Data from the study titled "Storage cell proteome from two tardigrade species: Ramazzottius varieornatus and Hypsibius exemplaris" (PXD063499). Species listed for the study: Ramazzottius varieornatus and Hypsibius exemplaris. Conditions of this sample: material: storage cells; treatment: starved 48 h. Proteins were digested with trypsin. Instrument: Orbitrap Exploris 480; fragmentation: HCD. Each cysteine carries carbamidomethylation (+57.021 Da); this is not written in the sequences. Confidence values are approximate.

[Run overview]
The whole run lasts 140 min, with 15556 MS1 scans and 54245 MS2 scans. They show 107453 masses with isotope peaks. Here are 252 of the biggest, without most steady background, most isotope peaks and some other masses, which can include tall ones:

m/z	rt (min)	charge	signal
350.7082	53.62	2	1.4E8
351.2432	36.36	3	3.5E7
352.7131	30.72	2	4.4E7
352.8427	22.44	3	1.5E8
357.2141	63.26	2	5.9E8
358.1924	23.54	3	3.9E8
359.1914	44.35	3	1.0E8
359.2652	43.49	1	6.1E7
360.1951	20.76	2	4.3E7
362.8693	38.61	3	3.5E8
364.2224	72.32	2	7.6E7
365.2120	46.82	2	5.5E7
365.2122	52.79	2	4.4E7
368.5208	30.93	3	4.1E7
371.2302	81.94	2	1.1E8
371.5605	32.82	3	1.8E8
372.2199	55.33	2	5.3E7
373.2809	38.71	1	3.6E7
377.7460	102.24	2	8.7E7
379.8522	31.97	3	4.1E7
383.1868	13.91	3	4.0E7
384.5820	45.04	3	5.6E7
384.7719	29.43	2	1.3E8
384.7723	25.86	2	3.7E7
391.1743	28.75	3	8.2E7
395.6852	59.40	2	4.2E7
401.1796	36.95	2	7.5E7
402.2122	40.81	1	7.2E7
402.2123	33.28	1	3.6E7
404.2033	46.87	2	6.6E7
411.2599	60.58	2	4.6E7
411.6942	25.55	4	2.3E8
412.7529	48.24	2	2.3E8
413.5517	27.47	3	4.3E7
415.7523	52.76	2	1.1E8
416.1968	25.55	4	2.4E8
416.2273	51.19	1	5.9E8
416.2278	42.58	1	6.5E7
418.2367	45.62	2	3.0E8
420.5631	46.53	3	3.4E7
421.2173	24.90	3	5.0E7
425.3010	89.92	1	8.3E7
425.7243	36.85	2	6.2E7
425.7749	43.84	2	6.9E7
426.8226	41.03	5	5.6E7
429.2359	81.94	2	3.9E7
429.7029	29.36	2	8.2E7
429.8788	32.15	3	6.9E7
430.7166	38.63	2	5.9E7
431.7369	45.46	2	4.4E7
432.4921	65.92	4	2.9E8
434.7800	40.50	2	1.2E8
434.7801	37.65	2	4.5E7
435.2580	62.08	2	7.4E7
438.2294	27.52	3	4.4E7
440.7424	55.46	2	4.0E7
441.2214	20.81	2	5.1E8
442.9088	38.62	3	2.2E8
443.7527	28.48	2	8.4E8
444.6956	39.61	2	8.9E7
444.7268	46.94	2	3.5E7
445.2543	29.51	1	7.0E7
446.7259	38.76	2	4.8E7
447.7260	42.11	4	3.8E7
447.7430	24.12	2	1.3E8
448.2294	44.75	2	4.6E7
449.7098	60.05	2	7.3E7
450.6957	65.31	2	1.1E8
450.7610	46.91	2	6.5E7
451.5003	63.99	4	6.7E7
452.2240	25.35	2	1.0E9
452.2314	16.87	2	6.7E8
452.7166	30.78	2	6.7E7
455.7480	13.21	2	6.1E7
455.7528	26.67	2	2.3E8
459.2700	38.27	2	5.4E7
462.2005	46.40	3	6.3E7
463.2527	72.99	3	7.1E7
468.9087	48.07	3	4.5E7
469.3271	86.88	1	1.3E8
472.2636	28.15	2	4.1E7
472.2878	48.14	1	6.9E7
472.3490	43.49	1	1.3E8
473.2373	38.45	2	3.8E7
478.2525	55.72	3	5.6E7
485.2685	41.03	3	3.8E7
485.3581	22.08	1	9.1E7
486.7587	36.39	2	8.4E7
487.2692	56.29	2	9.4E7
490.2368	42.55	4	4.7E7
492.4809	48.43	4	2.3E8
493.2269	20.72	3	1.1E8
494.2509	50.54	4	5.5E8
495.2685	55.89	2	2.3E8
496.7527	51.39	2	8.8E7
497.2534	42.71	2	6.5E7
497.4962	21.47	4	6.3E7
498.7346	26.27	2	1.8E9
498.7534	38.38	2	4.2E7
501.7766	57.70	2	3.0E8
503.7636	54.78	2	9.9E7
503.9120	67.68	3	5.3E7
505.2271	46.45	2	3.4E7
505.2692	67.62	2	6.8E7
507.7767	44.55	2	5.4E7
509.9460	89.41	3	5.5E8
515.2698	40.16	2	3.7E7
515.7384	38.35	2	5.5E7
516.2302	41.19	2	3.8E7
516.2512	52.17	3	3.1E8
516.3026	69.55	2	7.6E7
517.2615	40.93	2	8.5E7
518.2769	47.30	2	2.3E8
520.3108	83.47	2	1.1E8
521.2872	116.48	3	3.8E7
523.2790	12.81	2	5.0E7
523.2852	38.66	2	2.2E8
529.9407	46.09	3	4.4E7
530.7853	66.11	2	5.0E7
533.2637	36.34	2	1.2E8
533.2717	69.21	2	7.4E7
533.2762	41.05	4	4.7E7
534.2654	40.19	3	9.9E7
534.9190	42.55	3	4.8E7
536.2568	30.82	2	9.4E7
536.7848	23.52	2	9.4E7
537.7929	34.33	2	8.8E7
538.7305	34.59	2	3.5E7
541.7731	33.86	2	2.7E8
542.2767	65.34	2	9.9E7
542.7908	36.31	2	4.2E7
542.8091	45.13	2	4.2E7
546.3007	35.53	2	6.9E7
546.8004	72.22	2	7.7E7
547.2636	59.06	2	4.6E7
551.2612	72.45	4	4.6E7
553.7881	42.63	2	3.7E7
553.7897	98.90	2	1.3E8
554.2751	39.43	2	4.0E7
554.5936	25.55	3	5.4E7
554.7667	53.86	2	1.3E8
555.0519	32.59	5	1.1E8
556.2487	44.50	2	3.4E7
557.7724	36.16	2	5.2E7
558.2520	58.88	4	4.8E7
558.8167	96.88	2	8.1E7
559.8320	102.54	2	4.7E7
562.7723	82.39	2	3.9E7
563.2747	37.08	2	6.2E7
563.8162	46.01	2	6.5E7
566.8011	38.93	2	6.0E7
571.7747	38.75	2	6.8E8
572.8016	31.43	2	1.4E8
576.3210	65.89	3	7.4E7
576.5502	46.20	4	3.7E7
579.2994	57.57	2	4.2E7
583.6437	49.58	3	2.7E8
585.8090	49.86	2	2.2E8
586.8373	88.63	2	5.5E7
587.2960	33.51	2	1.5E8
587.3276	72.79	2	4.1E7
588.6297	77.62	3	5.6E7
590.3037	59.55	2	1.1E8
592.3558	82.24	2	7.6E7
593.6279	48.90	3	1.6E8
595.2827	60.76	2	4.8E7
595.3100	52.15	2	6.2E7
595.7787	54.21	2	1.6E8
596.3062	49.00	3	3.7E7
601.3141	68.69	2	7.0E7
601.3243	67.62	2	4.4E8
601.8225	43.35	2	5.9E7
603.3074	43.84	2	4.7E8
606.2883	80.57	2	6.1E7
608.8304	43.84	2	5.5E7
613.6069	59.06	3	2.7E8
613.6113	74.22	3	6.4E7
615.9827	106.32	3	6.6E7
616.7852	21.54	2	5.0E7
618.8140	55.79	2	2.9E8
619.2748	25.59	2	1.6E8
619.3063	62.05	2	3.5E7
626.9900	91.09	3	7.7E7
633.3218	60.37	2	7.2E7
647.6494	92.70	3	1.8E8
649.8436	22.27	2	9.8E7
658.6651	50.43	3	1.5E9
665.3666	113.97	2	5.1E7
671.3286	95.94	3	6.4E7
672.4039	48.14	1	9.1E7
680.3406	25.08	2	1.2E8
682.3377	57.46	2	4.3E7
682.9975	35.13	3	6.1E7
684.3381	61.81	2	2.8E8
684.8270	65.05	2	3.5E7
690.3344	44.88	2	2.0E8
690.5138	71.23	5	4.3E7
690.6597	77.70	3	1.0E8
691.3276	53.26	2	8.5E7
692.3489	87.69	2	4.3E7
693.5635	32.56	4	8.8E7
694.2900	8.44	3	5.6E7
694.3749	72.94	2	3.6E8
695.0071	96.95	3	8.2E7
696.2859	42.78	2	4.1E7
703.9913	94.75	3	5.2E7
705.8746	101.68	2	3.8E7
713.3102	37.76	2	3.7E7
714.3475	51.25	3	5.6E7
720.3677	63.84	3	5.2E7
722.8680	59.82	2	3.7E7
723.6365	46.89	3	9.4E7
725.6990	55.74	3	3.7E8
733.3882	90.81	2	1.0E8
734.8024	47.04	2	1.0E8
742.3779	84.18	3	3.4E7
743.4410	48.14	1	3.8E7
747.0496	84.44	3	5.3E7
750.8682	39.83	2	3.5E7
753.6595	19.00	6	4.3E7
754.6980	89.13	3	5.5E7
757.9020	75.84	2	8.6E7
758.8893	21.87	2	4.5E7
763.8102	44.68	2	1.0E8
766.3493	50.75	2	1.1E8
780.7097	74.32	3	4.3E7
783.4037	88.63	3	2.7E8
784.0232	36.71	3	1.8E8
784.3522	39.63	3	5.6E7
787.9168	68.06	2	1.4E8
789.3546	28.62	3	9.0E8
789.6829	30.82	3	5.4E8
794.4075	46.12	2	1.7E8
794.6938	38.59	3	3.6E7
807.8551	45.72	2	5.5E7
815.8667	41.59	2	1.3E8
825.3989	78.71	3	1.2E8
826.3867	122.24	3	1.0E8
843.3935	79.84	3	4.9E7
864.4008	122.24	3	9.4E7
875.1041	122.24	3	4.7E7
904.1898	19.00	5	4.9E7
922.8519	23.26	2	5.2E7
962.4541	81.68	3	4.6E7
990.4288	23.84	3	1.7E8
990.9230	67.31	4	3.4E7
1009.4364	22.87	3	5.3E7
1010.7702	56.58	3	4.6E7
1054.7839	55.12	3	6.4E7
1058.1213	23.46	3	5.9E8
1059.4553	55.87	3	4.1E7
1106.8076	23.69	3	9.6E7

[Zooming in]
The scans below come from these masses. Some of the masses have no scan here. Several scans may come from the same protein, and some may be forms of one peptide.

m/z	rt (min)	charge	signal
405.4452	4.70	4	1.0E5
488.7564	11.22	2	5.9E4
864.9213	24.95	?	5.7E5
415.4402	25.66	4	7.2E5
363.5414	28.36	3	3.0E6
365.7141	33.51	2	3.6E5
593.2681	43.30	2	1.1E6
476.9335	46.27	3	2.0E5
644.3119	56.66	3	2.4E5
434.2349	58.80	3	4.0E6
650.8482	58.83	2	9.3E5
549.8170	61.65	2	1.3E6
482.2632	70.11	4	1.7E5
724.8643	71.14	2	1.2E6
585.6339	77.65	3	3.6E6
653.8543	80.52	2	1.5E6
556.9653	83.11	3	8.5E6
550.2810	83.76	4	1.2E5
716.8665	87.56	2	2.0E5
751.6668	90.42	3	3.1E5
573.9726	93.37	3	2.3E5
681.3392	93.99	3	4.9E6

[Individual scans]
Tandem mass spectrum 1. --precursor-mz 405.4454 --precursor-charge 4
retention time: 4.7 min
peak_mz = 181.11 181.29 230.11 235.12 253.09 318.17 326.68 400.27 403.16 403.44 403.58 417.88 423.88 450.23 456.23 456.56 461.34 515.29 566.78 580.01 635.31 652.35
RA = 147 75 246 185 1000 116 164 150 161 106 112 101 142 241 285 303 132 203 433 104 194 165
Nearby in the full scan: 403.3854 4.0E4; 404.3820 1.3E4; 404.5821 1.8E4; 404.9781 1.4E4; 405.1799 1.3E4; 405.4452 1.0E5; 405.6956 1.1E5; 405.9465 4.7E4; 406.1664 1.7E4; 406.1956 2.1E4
Interpreted peaks: 400.27: y3; 515.29: y4; 652.35: y5; 326.68: y5²⁺; 566.78: y9²⁺; 635.31: y10²⁺; 423.88: y10³⁺; 456.23: y11³⁺; 253.09: b2; 318.17: y5-NH3²⁺; 235.12: internal-PH; 456.56: y11³⁺ 13C
Putative IDs:
1) HDPHSQQHHDRPK (prob. 0.99)
Protein: Uncharacterized protein (RvY_16514-1, A0A1D1W325)

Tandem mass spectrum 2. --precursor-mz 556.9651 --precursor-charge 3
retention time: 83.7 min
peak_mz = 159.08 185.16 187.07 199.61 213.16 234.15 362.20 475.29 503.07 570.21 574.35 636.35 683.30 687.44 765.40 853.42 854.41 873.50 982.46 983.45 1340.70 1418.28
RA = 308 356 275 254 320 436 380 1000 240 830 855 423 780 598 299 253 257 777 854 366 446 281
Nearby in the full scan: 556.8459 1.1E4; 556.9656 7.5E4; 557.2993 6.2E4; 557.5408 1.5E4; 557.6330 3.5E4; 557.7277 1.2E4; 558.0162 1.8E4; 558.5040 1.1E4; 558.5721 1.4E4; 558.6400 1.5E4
Interpreted peaks: 234.15: y2; 362.20: y3; 475.29: y4; 574.35: y5; 687.44: y6; 873.50: y8; 570.21: b5; 683.30: b6; 853.42: b8; 982.46: b9; 159.08: internal-GE-CO; 185.16: internal-LV-CO; 187.07: internal-GE; 213.16: internal-LV
Putative IDs:
1) TSHDELLGELVLQSK (prob. 0.99)
Protein: Uncharacterized protein (RvY_06960, A0A1D1V3P4)

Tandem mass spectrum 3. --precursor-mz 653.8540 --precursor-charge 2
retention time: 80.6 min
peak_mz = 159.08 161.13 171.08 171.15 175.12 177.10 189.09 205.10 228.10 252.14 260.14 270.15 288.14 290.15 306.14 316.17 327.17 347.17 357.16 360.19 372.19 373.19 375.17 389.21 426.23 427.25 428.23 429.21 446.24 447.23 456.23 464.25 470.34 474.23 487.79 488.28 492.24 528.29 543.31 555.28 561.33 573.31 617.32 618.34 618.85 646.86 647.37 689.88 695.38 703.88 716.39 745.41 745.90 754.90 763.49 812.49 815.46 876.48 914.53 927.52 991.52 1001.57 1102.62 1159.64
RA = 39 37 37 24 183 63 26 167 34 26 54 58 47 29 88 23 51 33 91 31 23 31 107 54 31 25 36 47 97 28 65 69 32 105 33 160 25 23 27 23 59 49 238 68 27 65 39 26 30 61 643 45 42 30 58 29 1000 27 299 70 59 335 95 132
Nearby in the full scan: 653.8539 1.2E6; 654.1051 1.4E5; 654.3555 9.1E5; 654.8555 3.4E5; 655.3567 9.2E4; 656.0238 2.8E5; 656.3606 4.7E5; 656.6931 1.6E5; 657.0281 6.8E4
Interpreted peaks: 175.12: y1; 290.15: y2; 389.21: y3; 488.28: y4; 617.32: y5; 716.39: y6; 815.46: y7; 914.53: y8; 1001.57: y9; 1102.62: y10; 1159.64: y11; 205.10: b2; 306.14: b3; 492.24: b5; 372.19: y3-NH3; 288.14: b3-H2O; 375.17: b4-H2O; 474.23: b5-H2O; 573.31: b6-H2O; 177.10: a2; 464.25: a5; 159.08: internal-GT; 171.08: internal-TS-H2O; 189.09: internal-TS; 427.25: internal-VVVE
Putative IDs:
1) FGTSVVVEVVDR (prob. 0.99)
Protein: Expansin-like EG45 domain-containing protein (RvY_02615-1, A0A1D1UP28)

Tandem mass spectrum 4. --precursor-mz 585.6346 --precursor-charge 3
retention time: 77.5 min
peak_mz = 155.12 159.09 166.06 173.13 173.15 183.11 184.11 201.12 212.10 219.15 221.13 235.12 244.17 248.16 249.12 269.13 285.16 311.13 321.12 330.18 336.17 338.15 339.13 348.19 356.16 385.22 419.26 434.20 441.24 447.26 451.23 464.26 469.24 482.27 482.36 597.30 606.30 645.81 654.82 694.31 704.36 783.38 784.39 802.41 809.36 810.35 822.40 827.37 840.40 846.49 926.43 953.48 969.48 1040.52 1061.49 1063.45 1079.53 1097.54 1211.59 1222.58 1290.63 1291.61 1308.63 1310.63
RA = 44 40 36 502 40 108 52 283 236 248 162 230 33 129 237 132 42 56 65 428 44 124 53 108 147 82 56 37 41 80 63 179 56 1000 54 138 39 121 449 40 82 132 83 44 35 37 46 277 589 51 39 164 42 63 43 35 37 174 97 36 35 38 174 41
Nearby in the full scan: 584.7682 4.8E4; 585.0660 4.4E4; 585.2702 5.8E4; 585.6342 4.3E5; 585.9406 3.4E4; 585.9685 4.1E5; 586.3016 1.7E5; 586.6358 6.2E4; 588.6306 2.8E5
Interpreted peaks: 248.16: y2; 385.22: y3; 482.27: y4; 597.30: y5; 783.38: y6; 840.40: y7; 953.48: y8; 1040.52: y9; 1097.54: y10; 1211.59: y11; 606.30: y11²⁺; 1308.63: y12; 654.82: y12²⁺; 704.36: y13²⁺; 201.12: b2; 348.19: b3; 447.26: b4; 802.41: b8; 184.11: y3-H2O²⁺; 464.26: y4-H2O; 822.40: y7-H2O; 1079.53: y10-H2O; 1290.63: y12-H2O; 1291.61: y12-NH3; 645.81: y12-H2O²⁺; 183.11: b2-H2O; 330.18: b3-H2O; 784.39: b8-H2O; 173.13: a2; 419.26: a4; 212.10: internal-PN; 221.13: internal-TF-CO; 235.12: internal-PH; 249.12: internal-TF; 269.13: internal-PNG; 336.17: internal-PHT; 356.16: internal-PNGS; 469.24: internal-PNGSI; 159.09: Imm-W
Putative IDs:
1) VTFVPNGSIGWDPHTK (prob. 0.99)
Protein: Uncharacterized protein (RvY_06960, A0A1D1V3P4)

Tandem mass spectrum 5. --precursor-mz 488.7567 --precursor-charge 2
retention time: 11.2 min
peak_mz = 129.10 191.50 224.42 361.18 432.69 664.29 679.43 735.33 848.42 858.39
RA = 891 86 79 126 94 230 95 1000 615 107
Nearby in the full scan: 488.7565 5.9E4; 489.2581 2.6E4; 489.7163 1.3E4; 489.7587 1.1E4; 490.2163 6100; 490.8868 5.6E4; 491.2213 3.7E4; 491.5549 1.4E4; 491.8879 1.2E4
Interpreted peaks: 361.18: y3; 664.29: y6; 735.33: y7; 848.42: y8
Putative IDs:
1) KLASTDEGR (prob. 0.99)
Protein: Expansin-like EG45 domain-containing protein (RvY_02615-1, A0A1D1UP28)

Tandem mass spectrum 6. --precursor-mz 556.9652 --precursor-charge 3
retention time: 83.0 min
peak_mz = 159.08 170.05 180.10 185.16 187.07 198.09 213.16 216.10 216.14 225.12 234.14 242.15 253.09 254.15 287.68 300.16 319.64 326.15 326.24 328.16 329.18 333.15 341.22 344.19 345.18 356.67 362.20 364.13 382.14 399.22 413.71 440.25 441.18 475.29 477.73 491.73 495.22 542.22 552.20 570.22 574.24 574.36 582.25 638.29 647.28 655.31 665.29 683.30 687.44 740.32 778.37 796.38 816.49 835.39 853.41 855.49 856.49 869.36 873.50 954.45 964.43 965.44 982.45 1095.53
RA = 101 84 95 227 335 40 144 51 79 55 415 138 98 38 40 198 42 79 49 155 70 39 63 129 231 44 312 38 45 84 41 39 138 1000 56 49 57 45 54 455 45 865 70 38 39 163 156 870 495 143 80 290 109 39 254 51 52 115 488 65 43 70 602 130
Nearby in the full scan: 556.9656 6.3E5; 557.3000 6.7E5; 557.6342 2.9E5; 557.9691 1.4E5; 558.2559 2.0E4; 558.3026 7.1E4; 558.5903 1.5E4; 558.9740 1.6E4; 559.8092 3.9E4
The same precursor as scan 2. The peaks in common include that scan's b8, b9, y2, y3, y4, y5, y6 and y8.
Interpreted peaks: 234.14: y2; 362.20: y3; 475.29: y4; 574.36: y5; 287.68: y5²⁺; 687.44: y6; 816.49: y7; 873.50: y8; 326.15: b3; 441.18: b4; 570.22: b5; 683.30: b6; 796.38: b7; 853.41: b8; 982.45: b9; 491.73: b9²⁺; 1095.53: b10; 216.14: y2-H2O; 344.19: y3-H2O; 345.18: y3-NH3; 855.49: y8-H2O; 552.20: b5-H2O; 665.29: b6-H2O; 333.15: b6-H2O²⁺; 778.37: b7-H2O; 835.39: b8-H2O; 964.43: b9-H2O; 542.22: a5; 655.31: a6; 954.45: a9; 159.08: internal-GE-CO; 185.16: internal-LV-CO; 187.07: internal-GE; 198.09: internal-QS-H2O; 213.16: internal-LV; 216.10: internal-QS; 242.15: internal-LQ; 253.09: internal-HD; 300.16: internal-LGE; 326.24: internal-LVL; 329.18: internal-LQS; 341.22: internal-VLQ; 364.13: internal-HDE-H2O; 382.14: internal-HDE; 399.22: internal-GELV; 495.22: internal-HDEL; 856.49: y8-H2O 13C
Putative IDs:
1) TSHDELLGELVLQSK (prob. 0.99)
Protein: Uncharacterized protein (RvY_06960, A0A1D1V3P4)

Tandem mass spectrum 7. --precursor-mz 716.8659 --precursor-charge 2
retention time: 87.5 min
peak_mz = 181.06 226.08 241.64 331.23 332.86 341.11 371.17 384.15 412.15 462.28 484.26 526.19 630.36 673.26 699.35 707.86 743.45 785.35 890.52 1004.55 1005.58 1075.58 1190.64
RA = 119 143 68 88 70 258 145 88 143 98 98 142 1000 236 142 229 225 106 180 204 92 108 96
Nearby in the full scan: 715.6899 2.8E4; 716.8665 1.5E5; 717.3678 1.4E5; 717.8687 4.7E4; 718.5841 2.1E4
Interpreted peaks: 331.23: y3; 462.28: y4; 630.36: y6; 743.45: y7; 890.52: y8; 1004.55: y9; 1075.58: y10; 1190.64: y11; 226.08: b2-NH3; 341.11: b3-NH3; 412.15: b4-NH3; 526.19: b5-NH3; 673.26: b6-NH3; 785.35: b7-H2O; 707.86: precursor-H2O²⁺; 371.17: internal-PAMA; 484.26: internal-PAMAL
Putative IDs:
1) QNDANFIPAMALK (prob. 0.99)
Protein: Uncharacterized protein (RvY_06960, A0A1D1V3P4)

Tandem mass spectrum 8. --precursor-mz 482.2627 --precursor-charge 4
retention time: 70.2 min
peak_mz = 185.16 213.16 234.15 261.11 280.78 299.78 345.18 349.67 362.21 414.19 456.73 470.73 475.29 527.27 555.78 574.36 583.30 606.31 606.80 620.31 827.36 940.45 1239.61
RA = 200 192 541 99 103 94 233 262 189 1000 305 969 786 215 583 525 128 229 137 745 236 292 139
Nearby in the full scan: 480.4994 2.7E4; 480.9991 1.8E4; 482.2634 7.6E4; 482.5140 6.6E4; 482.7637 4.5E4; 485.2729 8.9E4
Compared with scan 6, the neutral mass is about 257.15 Da heavier. The peaks in common include that scan's y2, y3, y4 and y5. Moved by the same mass, divided by the ion's charge: scan 6's b3 to 583.30 (b5 here), b5 to 827.36 (b7 here), b6 to 940.45 (b8 here), b9 to 1239.61 (b11 here), b9²⁺ to 620.31 (b11²⁺ here).
Interpreted peaks: 234.15: y2; 362.21: y3; 475.29: y4; 574.36: y5; 583.30: b5; 349.67: b6²⁺; 827.36: b7; 414.19: b7²⁺; 940.45: b8; 470.73: b8²⁺; 527.27: b9²⁺; 555.78: b10²⁺; 1239.61: b11; 620.31: b11²⁺; 345.18: y3-NH3; 185.16: internal-LV-CO; 213.16: internal-LV
Putative IDs:
1) TRTSHDELLGELVLQSK (prob. 0.99)
Protein: Uncharacterized protein (RvY_06960, A0A1D1V3P4)

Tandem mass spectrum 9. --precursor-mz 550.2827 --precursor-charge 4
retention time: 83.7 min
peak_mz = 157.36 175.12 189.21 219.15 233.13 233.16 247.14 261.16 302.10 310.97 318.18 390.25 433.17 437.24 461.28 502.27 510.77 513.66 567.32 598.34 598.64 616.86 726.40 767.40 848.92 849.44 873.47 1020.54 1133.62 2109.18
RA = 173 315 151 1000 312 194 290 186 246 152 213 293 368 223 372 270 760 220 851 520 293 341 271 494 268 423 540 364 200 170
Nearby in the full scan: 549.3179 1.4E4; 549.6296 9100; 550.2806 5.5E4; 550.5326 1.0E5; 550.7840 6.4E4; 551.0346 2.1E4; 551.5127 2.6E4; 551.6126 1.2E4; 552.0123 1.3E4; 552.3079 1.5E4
Interpreted peaks: 175.12: y1; 390.25: y3; 461.28: y4; 598.34: y5; 726.40: y6; 873.47: y7; 437.24: y7²⁺; 1020.54: y8; 510.77: y8²⁺; 1133.62: y9; 567.32: y9²⁺; 616.86: y10²⁺; 767.40: y13²⁺; 848.92: y14²⁺; 598.64: y15³⁺; 247.14: b2; 318.18: b3; 502.27: b5; 219.15: a2; 302.10: internal-GDE; 433.17: internal-PYGD
Putative IDs:
1) FVASPYGDEVLFFQHASKR (prob. 0.99)
Protein: Uncharacterized protein (RvY_06960, A0A1D1V3P4)

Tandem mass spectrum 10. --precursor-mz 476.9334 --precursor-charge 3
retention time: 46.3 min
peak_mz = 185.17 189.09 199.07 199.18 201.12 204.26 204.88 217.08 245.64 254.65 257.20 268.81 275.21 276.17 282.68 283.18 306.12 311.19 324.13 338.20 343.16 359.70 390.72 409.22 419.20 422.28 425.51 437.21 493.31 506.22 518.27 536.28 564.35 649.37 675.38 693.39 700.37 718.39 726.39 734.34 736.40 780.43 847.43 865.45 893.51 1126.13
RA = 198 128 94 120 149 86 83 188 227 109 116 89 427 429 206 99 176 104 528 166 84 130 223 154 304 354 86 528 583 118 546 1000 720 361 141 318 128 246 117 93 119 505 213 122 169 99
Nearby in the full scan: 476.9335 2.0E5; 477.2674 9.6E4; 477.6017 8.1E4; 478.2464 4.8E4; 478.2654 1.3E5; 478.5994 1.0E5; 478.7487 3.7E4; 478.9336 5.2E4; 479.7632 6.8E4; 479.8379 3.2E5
Interpreted peaks: 275.21: y2; 422.28: y3; 493.31: y4; 564.35: y5; 282.68: y5²⁺; 693.39: y6; 780.43: y7; 390.72: y7²⁺; 893.51: y8; 324.13: b3; 437.21: b4; 536.28: b5; 649.37: b6; 736.40: b7; 865.45: b8; 257.20: y2-H2O; 675.38: y6-H2O; 338.20: y6-H2O²⁺; 306.12: b3-H2O; 419.20: b4-H2O; 518.27: b5-H2O; 718.39: b7-H2O; 359.70: b7-H2O²⁺; 847.43: b8-H2O; 409.22: a4; 189.09: internal-SE-CO; 199.07: internal-SE-H2O; 201.12: internal-LS; 217.08: internal-SE; 276.17: internal-FK
Putative IDs:
1) EGHIVLSEAAFKK (prob. 0.99)
Protein: Expansin-like EG45 domain-containing protein (RvY_02615-1, A0A1D1UP28)

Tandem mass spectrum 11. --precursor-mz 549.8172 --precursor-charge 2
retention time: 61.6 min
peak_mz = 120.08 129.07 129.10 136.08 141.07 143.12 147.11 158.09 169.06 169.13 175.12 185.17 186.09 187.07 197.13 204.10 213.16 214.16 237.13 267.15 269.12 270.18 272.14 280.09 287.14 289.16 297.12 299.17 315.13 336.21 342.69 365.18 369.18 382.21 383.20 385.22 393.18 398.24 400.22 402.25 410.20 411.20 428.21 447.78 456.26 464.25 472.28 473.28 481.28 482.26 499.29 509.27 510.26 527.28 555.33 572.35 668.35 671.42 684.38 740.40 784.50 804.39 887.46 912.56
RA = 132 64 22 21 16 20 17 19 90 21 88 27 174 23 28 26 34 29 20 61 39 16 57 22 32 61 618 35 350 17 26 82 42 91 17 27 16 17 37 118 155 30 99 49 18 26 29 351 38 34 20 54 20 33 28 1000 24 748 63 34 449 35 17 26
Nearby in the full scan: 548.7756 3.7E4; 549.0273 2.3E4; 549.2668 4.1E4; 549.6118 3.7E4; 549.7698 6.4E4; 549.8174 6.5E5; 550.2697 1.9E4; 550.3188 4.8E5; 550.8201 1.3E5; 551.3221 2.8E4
Interpreted peaks: 175.12: y1; 289.16: y2; 402.25: y3; 473.28: y4; 572.35: y5; 671.42: y6; 784.50: y7; 912.56: y8; 187.07: b2; 315.13: b3; 428.21: b4; 527.28: b5; 158.09: y1-NH3; 272.14: y2-NH3; 385.22: y3-NH3; 456.26: y4-NH3; 555.33: y5-NH3; 169.06: b2-H2O; 297.12: b3-H2O; 410.20: b4-H2O; 509.27: b5-H2O; 287.14: a3; 400.22: a4; 499.29: a5; 185.17: internal-LV-CO; 186.09: internal-GQ; 213.16: internal-LV; 270.18: internal-VVA; 299.17: internal-GQL; 398.24: internal-GQLV
Putative IDs:
1) EGQLVVALNR (prob. 0.99)
Protein: Expansin-like EG45 domain-containing protein (RvY_02615-1, A0A1D1UP28)

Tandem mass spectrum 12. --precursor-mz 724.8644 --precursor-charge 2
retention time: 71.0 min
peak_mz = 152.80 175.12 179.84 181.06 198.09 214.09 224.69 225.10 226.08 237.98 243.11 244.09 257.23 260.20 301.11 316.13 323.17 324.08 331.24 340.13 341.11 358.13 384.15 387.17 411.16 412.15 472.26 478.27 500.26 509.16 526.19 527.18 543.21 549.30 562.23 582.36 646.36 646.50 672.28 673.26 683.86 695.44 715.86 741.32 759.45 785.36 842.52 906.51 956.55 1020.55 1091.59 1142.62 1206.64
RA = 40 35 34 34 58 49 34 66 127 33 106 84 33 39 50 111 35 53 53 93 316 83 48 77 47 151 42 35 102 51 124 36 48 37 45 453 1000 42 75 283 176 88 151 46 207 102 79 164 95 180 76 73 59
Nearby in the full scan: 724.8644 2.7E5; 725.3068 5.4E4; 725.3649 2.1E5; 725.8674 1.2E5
Compared with scan 7, the neutral mass is about 16.00 Da heavier. The peaks in common include that scan's y3. Moved by the same mass: that scan's y4 to 478.27, y6 to 646.36, y7 to 759.45, y8 to 906.51, y9 to 1020.55.
Interpreted peaks: 260.20: y2; 331.24: y3; 478.27: y4; 549.30: y5; 646.36: y6; 759.45: y7; 906.51: y8; 1020.55: y9; 1091.59: y10; 1206.64: y11; 243.11: b2; 358.13: b3; 543.21: b5; 582.36: y6-CH4SO; 695.44: y7-CH4SO; 956.55: y9-CH4SO; 1142.62: y11-CH4SO; 225.10: b2-H2O; 226.08: b2-NH3; 340.13: b3-H2O; 341.11: b3-NH3; 411.16: b4-H2O; 412.15: b4-NH3; 526.19: b5-NH3; 672.28: b6-H2O; 673.26: b6-NH3; 785.36: b7-H2O; 715.86: precursor-H2O²⁺; 301.11: internal-NDA; 316.13: internal-PAM(ox); 387.17: internal-PAM(ox)A; 500.26: internal-PAM(ox)AL
Putative IDs:
1) QNDANFIPAM(ox)ALK (prob. 0.99)
Protein: Uncharacterized protein (RvY_06960, A0A1D1V3P4)

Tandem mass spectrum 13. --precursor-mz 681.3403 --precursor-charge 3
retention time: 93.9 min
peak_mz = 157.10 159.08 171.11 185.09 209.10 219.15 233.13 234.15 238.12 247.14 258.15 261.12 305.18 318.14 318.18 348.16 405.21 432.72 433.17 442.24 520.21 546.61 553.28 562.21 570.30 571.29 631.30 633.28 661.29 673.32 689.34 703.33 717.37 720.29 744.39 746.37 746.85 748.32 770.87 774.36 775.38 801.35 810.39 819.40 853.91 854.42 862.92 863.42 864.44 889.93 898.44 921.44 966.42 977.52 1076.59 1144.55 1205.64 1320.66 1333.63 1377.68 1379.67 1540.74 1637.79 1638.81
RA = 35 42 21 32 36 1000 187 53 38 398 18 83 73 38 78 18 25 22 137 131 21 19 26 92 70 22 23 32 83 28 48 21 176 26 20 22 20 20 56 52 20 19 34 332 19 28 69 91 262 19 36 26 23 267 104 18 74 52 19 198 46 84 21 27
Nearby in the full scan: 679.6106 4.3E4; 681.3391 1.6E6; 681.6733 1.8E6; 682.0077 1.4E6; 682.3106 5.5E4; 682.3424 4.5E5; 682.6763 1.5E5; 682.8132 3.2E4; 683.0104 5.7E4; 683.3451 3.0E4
Relative to scan 9, this peptide measures about 156.10 Da lighter. Recurring here: scan 9's b2 and b3. Moved by the same mass: that scan's y3 to 234.15 (y2 here), y4 to 305.18 (y3 here), y5 to 442.24 (y4 here), y6 to 570.30 (y5 here), y7 to 717.37 (y6 here).
Interpreted peaks: 234.15: y2; 305.18: y3; 442.24: y4; 570.30: y5; 717.37: y6; 864.44: y7; 432.72: y7²⁺; 977.52: y8; 1076.59: y9; 1205.64: y10; 1320.66: y11; 1377.68: y12; 689.34: y12²⁺; 1540.74: y13; 770.87: y13²⁺; 1637.79: y14; 819.40: y14²⁺; 862.92: y15²⁺; 898.44: y16²⁺; 247.14: b2; 318.18: b3; 405.21: b4; 966.42: b9; 553.28: y5-NH3; 810.39: y14-H2O²⁺; 853.91: y15-H2O²⁺; 889.93: y16-NH3²⁺; 219.15: a2; 157.10: internal-SP-CO; 159.08: internal-AS; 171.11: internal-VA; 185.09: internal-SP; 209.10: internal-HA; 233.13: internal-PY-CO; 258.15: internal-VAS; 261.12: internal-PY; 348.16: internal-SPY; 433.17: internal-PYGD; 562.21: internal-PYGDE; 661.29: internal-PYGDEV; 854.42: y15-H2O²⁺ 13C; 863.42: y15²⁺ 13C
Putative IDs:
1) FVASPYGDEVLFFQHASK (prob. 0.99)
Protein: Uncharacterized protein (RvY_06960, A0A1D1V3P4)

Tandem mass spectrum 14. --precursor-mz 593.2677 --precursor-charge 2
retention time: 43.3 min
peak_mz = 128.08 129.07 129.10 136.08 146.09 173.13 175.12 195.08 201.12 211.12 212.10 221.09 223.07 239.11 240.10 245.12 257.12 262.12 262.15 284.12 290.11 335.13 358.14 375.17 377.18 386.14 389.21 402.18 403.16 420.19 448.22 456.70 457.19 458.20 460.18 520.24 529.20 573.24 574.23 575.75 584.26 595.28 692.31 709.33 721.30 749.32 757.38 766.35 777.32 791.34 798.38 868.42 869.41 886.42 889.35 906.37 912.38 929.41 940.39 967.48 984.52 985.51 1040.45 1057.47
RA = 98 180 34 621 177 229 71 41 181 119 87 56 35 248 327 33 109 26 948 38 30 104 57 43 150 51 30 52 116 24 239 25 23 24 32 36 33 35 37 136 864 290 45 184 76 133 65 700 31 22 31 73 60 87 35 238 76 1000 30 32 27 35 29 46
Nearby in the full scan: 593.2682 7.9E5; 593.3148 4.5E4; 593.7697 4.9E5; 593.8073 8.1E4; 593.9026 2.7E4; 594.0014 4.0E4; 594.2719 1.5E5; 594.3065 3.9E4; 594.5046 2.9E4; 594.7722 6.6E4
Interpreted peaks: 175.12: y1; 262.15: y2; 377.18: y3; 448.22: y4; 595.28: y5; 709.33: y6; 766.35: y7; 929.41: y8; 1057.47: y9; 257.12: b2; 420.19: b3; 245.12: y2-NH3; 692.31: y6-NH3; 749.32: y7-NH3; 375.17: y7-NH3²⁺; 912.38: y8-NH3; 456.70: y8-NH3²⁺; 1040.45: y9-NH3; 520.24: y9-H2O²⁺; 239.11: b2-H2O; 240.10: b2-NH3; 402.18: b3-H2O; 403.16: b3-NH3; 460.18: b4-NH3; 573.24: b5-H2O; 574.23: b5-NH3; 721.30: b6-NH3; 791.34: b7-H2O; 906.37: b8-H2O; 584.26: precursor-H2O²⁺; 221.09: internal-YG; 335.13: internal-YGN; 136.08: Imm-Y
Putative IDs:
1) QQYGNFADSR (prob. 0.99)
Protein: Expansin-like EG45 domain-containing protein (RvY_02615-1, A0A1D1UP28)

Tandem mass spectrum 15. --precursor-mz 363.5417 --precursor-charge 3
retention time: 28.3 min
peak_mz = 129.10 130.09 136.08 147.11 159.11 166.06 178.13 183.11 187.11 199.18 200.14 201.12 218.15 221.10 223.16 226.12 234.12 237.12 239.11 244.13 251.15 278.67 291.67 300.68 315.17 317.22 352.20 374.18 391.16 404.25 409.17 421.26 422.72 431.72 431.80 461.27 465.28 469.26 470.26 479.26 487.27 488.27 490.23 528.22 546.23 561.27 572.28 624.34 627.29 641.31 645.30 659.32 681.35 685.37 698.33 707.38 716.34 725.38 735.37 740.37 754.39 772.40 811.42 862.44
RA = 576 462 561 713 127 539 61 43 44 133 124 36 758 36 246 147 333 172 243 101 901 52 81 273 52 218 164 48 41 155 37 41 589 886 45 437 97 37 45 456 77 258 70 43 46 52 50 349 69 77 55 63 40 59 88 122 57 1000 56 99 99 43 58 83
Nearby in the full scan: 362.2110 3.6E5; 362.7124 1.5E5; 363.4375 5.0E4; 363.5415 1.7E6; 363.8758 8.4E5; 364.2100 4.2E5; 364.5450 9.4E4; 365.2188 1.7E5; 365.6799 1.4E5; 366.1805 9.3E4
Interpreted peaks: 147.11: y1; 218.15: y2; 317.22: y3; 159.11: y3²⁺; 404.25: y4; 461.27: y5; 624.34: y6; 725.38: y7; 862.44: y8; 431.72: y8²⁺; 488.27: y9²⁺; 465.28: b4; 685.37: b6; 772.40: b7; 129.10: y1-H2O; 130.09: y1-NH3; 200.14: y2-H2O; 201.12: y2-NH3; 707.38: y7-H2O; 422.72: y8-H2O²⁺; 479.26: y9-H2O²⁺; 754.39: b7-H2O; 199.18: a2; 187.11: internal-SV; 221.10: internal-HT-H2O; 223.16: internal-IH-CO; 226.12: internal-GSV-H2O; 239.11: internal-HT; 244.13: internal-GSV; 251.15: internal-IH; 315.17: internal-GSVA; 352.20: internal-IHT; 409.17: internal-TYGS; 136.08: Imm-Y
Putative IDs:
1) IIHTYGSVAK (prob. 0.99)
Protein: Uncharacterized protein (RvY_06960, A0A1D1V3P4)

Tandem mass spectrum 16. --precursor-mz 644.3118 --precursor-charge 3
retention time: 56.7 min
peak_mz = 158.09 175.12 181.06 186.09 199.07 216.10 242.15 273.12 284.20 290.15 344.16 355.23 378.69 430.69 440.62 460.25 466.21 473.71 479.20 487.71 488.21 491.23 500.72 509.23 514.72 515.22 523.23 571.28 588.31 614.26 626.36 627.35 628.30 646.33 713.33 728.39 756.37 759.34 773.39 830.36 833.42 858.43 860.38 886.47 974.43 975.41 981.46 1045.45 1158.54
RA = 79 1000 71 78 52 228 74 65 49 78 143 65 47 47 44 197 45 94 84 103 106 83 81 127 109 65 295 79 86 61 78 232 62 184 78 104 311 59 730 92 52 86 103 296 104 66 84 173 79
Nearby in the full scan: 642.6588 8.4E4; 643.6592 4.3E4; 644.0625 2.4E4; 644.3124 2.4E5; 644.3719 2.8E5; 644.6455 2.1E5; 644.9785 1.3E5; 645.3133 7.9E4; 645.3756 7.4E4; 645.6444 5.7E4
Interpreted peaks: 175.12: y1; 290.15: y2; 460.25: y4; 588.31: y5; 773.39: y7; 886.47: y8; 858.43: y15²⁺; 216.10: b2; 614.26: b5; 713.33: b6; 860.38: b7; 430.69: b7²⁺; 974.43: b8; 487.71: b8²⁺; 1045.45: b9; 523.23: b9²⁺; 1158.54: b10; 158.09: y1-NH3; 273.12: y2-NH3; 571.28: y5-NH3; 628.30: y6-NH3; 756.37: y7-NH3; 199.07: b2-NH3; 479.20: b8-NH3²⁺; 514.72: b9-NH3²⁺; 186.09: internal-NA; 242.15: internal-LQ; 488.21: b8²⁺ 13C
Putative IDs:
1) SQNFHVM(ox)NALQGQGLDR (prob. 0.99)
Protein: Uncharacterized protein (RvY_06960, A0A1D1V3P4)

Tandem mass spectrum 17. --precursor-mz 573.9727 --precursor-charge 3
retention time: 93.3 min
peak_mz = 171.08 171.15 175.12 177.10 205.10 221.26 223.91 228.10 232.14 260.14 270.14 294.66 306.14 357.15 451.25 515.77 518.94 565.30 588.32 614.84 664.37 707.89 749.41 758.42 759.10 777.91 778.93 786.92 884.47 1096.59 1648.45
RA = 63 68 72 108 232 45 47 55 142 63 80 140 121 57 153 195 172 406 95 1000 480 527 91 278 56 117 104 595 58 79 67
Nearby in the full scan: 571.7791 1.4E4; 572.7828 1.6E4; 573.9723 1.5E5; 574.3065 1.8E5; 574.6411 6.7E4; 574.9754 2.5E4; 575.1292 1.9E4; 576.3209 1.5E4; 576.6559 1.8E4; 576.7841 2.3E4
Compared with scan 3, the neutral mass is about 413.20 Da heavier. Recurring here: that scan's b2, b3 and y1.
Interpreted peaks: 175.12: y1; 232.14: y2; 588.32: y5; 294.66: y5²⁺; 451.25: y8²⁺; 515.77: y9²⁺; 565.30: y10²⁺; 614.84: y11²⁺; 664.37: y12²⁺; 707.89: y13²⁺; 758.42: y14²⁺; 786.92: y15²⁺; 205.10: b2; 306.14: b3; 884.47: y8-NH3; 749.41: y14-H2O²⁺; 777.91: y15-H2O²⁺; 177.10: a2
Putative IDs:
1) FGTSVVVEVVDRAEGR (prob. 0.99)
Protein: Expansin-like EG45 domain-containing protein (RvY_02615-1, A0A1D1UP28)

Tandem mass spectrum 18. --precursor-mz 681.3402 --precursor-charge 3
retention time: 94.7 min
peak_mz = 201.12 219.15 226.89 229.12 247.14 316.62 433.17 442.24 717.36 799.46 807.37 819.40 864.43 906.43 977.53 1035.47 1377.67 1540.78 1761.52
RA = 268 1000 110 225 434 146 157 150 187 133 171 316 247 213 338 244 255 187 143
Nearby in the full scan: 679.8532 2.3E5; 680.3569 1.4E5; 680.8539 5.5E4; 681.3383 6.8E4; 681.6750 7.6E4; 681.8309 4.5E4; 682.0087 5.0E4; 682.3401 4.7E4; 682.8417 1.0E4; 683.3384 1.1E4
The same precursor as scan 13. The peaks in common include scan 13's b2, y4, y6, y7, y8, y12 and y14²⁺.
Interpreted peaks: 442.24: y4; 717.36: y6; 864.43: y7; 977.53: y8; 1377.67: y12; 819.40: y14²⁺; 247.14: b2; 219.15: a2; 201.12: internal-EV-CO; 229.12: internal-EV
Putative IDs:
1) FVASPYGDEVLFFQHASK (prob. 0.90)
Protein: Uncharacterized protein (RvY_06960, A0A1D1V3P4)

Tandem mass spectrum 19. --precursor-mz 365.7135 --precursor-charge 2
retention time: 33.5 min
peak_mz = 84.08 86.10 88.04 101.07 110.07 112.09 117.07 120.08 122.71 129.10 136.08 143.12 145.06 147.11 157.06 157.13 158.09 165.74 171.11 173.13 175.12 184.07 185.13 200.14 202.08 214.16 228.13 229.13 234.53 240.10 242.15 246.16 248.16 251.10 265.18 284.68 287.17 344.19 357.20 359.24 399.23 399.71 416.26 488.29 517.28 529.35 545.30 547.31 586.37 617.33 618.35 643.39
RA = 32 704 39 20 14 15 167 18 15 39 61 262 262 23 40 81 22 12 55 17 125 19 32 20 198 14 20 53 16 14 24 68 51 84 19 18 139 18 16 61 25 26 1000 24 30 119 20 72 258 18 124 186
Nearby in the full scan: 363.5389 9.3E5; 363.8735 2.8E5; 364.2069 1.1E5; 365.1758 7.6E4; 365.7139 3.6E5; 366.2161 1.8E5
Interpreted peaks: 175.12: y1; 246.16: y2; 359.24: y3; 416.26: y4; 529.35: y5; 265.18: y5²⁺; 586.37: y6; 643.39: y7; 145.06: b2; 202.08: b3; 158.09: y1-NH3; 229.13: y2-NH3; 399.23: y4-NH3; 184.07: b3-H2O; 117.07: a2; 357.20: precursor-NH3²⁺; 143.12: internal-GI-CO; 157.13: internal-LA-CO; 171.11: internal-GI; 185.13: internal-LA; 228.13: internal-GGI; 242.15: internal-GLA; 86.10: Imm-L/I; 112.09: Imm-R-NH3
Putative IDs:
1) SGGIGLAR (prob. 0.99)
Protein: Uncharacterized protein (RvY_06960, A0A1D1V3P4)

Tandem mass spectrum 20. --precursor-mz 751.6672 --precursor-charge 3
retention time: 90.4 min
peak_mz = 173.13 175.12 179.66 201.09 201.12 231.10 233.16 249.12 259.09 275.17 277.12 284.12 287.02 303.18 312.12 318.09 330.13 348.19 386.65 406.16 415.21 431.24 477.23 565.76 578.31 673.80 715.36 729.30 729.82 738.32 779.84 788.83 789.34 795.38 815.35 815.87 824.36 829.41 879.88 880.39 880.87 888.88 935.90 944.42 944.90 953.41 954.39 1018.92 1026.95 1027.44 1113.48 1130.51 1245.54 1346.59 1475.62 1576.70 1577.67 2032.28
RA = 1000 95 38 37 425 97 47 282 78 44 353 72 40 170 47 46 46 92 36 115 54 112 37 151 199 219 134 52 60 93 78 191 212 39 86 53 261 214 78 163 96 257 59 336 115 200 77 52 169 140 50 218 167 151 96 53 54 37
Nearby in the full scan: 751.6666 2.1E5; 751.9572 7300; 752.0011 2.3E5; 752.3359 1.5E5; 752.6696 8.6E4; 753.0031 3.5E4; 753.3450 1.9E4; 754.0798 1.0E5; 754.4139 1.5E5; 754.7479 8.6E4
Interpreted peaks: 175.12: y1; 303.18: y2; 431.24: y3; 578.31: y4; 715.36: y5; 829.41: y6; 415.21: y6²⁺; 944.42: y7; 1130.51: y8; 565.76: y8²⁺; 1245.54: y9; 1346.59: y10; 673.80: y10²⁺; 1475.62: y11; 738.32: y11²⁺; 1576.70: y12; 788.83: y12²⁺; 824.36: y13²⁺; 888.88: y14²⁺; 953.41: y15²⁺; 1026.95: y16²⁺; 201.12: b2; 348.19: b3; 477.23: b4; 1113.48: y8-NH3; 729.30: y11-H2O²⁺; 729.82: y11-NH3²⁺; 779.84: y12-H2O²⁺; 815.35: y13-H2O²⁺; 879.88: y14-H2O²⁺; 944.90: y15-NH3²⁺; 173.13: a2; 201.09: internal-EA; 231.10: internal-TE; 249.12: internal-FE-CO; 259.09: internal-EE; 277.12: internal-FE; 312.12: internal-EEA-H2O; 330.13: internal-EEA; 406.16: internal-FEE; 789.34: y12²⁺ 13C; 880.39: y14-H2O²⁺ 13C
Putative IDs:
1) SLFEEATETDWDNHFQQR (prob. 0.99)
Protein: Uncharacterized protein (RvY_16514-1, A0A1D1W325)

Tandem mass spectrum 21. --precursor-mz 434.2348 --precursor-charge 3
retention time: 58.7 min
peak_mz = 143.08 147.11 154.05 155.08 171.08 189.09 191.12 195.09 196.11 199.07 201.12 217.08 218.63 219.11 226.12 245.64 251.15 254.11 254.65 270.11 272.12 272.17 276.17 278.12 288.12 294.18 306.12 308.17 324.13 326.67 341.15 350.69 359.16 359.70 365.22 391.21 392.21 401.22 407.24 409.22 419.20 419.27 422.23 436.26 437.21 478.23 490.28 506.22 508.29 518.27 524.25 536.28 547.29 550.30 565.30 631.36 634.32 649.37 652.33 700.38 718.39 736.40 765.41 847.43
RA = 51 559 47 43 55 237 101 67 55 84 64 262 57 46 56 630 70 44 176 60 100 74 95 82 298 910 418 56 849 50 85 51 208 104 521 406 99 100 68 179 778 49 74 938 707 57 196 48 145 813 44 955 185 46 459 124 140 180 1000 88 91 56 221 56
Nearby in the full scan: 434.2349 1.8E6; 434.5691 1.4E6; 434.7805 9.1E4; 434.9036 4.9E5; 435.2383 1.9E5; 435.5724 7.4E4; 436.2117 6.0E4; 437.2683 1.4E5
Against scan 10, the neutral mass is about 128.10 Da lighter. The peaks in common include scan 10's b3, b5, b6 and b7. Shifted by that mass, divided by the ion's charge: scan 10's y2 to 147.11 (y1 here), y3 to 294.18 (y2 here), y4 to 365.22 (y3 here), y5 to 436.26 (y4 here), y5²⁺ to 218.63 (y4²⁺ here).
Interpreted peaks: 147.11: y1; 294.18: y2; 365.22: y3; 436.26: y4; 218.63: y4²⁺; 565.30: y5; 652.33: y6; 326.67: y6²⁺; 765.41: y7; 324.13: b3; 219.11: b4²⁺; 536.28: b5; 649.37: b6; 736.40: b7; 276.17: y2-H2O; 547.29: y5-H2O; 634.32: y6-H2O; 306.12: b3-H2O; 419.20: b4-H2O; 518.27: b5-H2O; 631.36: b6-H2O; 718.39: b7-H2O; 359.70: b7-H2O²⁺; 847.43: b8-H2O; 508.29: a5; 143.08: internal-AA; 189.09: internal-SE-CO; 195.09: internal-GH; 199.07: internal-SE-H2O; 201.12: internal-LS; 217.08: internal-SE; 251.15: internal-HI; 254.11: internal-EAA-H2O; 270.11: internal-SEA-H2O; 272.12: internal-EAA; 288.12: internal-SEA; 308.17: internal-GHI; 359.16: internal-SEAA; 407.24: internal-GHIV
Putative IDs:
1) EGHIVLSEAAFK (prob. 0.99)
Protein: Expansin-like EG45 domain-containing protein (RvY_02615-1, A0A1D1UP28)

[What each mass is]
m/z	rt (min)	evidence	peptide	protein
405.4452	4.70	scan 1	HDPHSQQHHDRPK	Uncharacterized protein (A0A1D1W325)
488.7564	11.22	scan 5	KLASTDEGR	Expansin-like EG45 domain-containing protein (A0A1D1UP28)
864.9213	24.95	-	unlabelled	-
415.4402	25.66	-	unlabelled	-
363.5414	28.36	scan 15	IIHTYGSVAK	Uncharacterized protein (A0A1D1V3P4)
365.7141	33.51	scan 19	SGGIGLAR	Uncharacterized protein (A0A1D1V3P4)
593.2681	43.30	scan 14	QQYGNFADSR	Expansin-like EG45 domain-containing protein (A0A1D1UP28)
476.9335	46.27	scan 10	EGHIVLSEAAFKK	Expansin-like EG45 domain-containing protein (A0A1D1UP28)
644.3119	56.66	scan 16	SQNFHVM(ox)NALQGQGLDR	Uncharacterized protein (A0A1D1V3P4)
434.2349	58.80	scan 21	EGHIVLSEAAFK	Expansin-like EG45 domain-containing protein (A0A1D1UP28)
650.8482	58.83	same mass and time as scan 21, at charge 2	EGHIVLSEAAFK	Expansin-like EG45 domain-containing protein (A0A1D1UP28)
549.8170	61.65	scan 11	EGQLVVALNR	Expansin-like EG45 domain-containing protein (A0A1D1UP28)
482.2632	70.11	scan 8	TRTSHDELLGELVLQSK	Uncharacterized protein (A0A1D1V3P4)
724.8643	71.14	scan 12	QNDANFIPAM(ox)ALK	Uncharacterized protein (A0A1D1V3P4)
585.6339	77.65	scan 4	VTFVPNGSIGWDPHTK	Uncharacterized protein (A0A1D1V3P4)
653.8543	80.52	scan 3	FGTSVVVEVVDR	Expansin-like EG45 domain-containing protein (A0A1D1UP28)
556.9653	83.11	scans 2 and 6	TSHDELLGELVLQSK	Uncharacterized protein (A0A1D1V3P4)
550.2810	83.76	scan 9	FVASPYGDEVLFFQHASKR	Uncharacterized protein (A0A1D1V3P4)
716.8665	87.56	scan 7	QNDANFIPAMALK	Uncharacterized protein (A0A1D1V3P4)
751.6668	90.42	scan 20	SLFEEATETDWDNHFQQR	Uncharacterized protein (A0A1D1W325)
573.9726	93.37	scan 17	FGTSVVVEVVDRAEGR	Expansin-like EG45 domain-containing protein (A0A1D1UP28)
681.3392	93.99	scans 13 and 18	FVASPYGDEVLFFQHASK	Uncharacterized protein (A0A1D1V3P4)

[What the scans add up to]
- Scans 1 and 20: 2 peptides of Uncharacterized protein (RvY_16514-1, A0A1D1W325). These scans cover residues 140-157 and 196-208 of its 698 residues.
- Scans 2, 4, 6, 7, 8, 9, 12, 13, 15, 16, 18 and 19: 9 peptides of Uncharacterized protein (RvY_06960, A0A1D1V3P4). These scans cover residues 104-113, 130-137, 143-155, 163-179, 250-265 and 289-324 of its 327 residues.
- Scans 3, 5, 10, 11, 14, 17 and 21: 7 peptides of Expansin-like EG45 domain-containing protein (RvY_02615-1, A0A1D1UP28). These scans cover residues 54-73 and 89-125 of its 135 residues.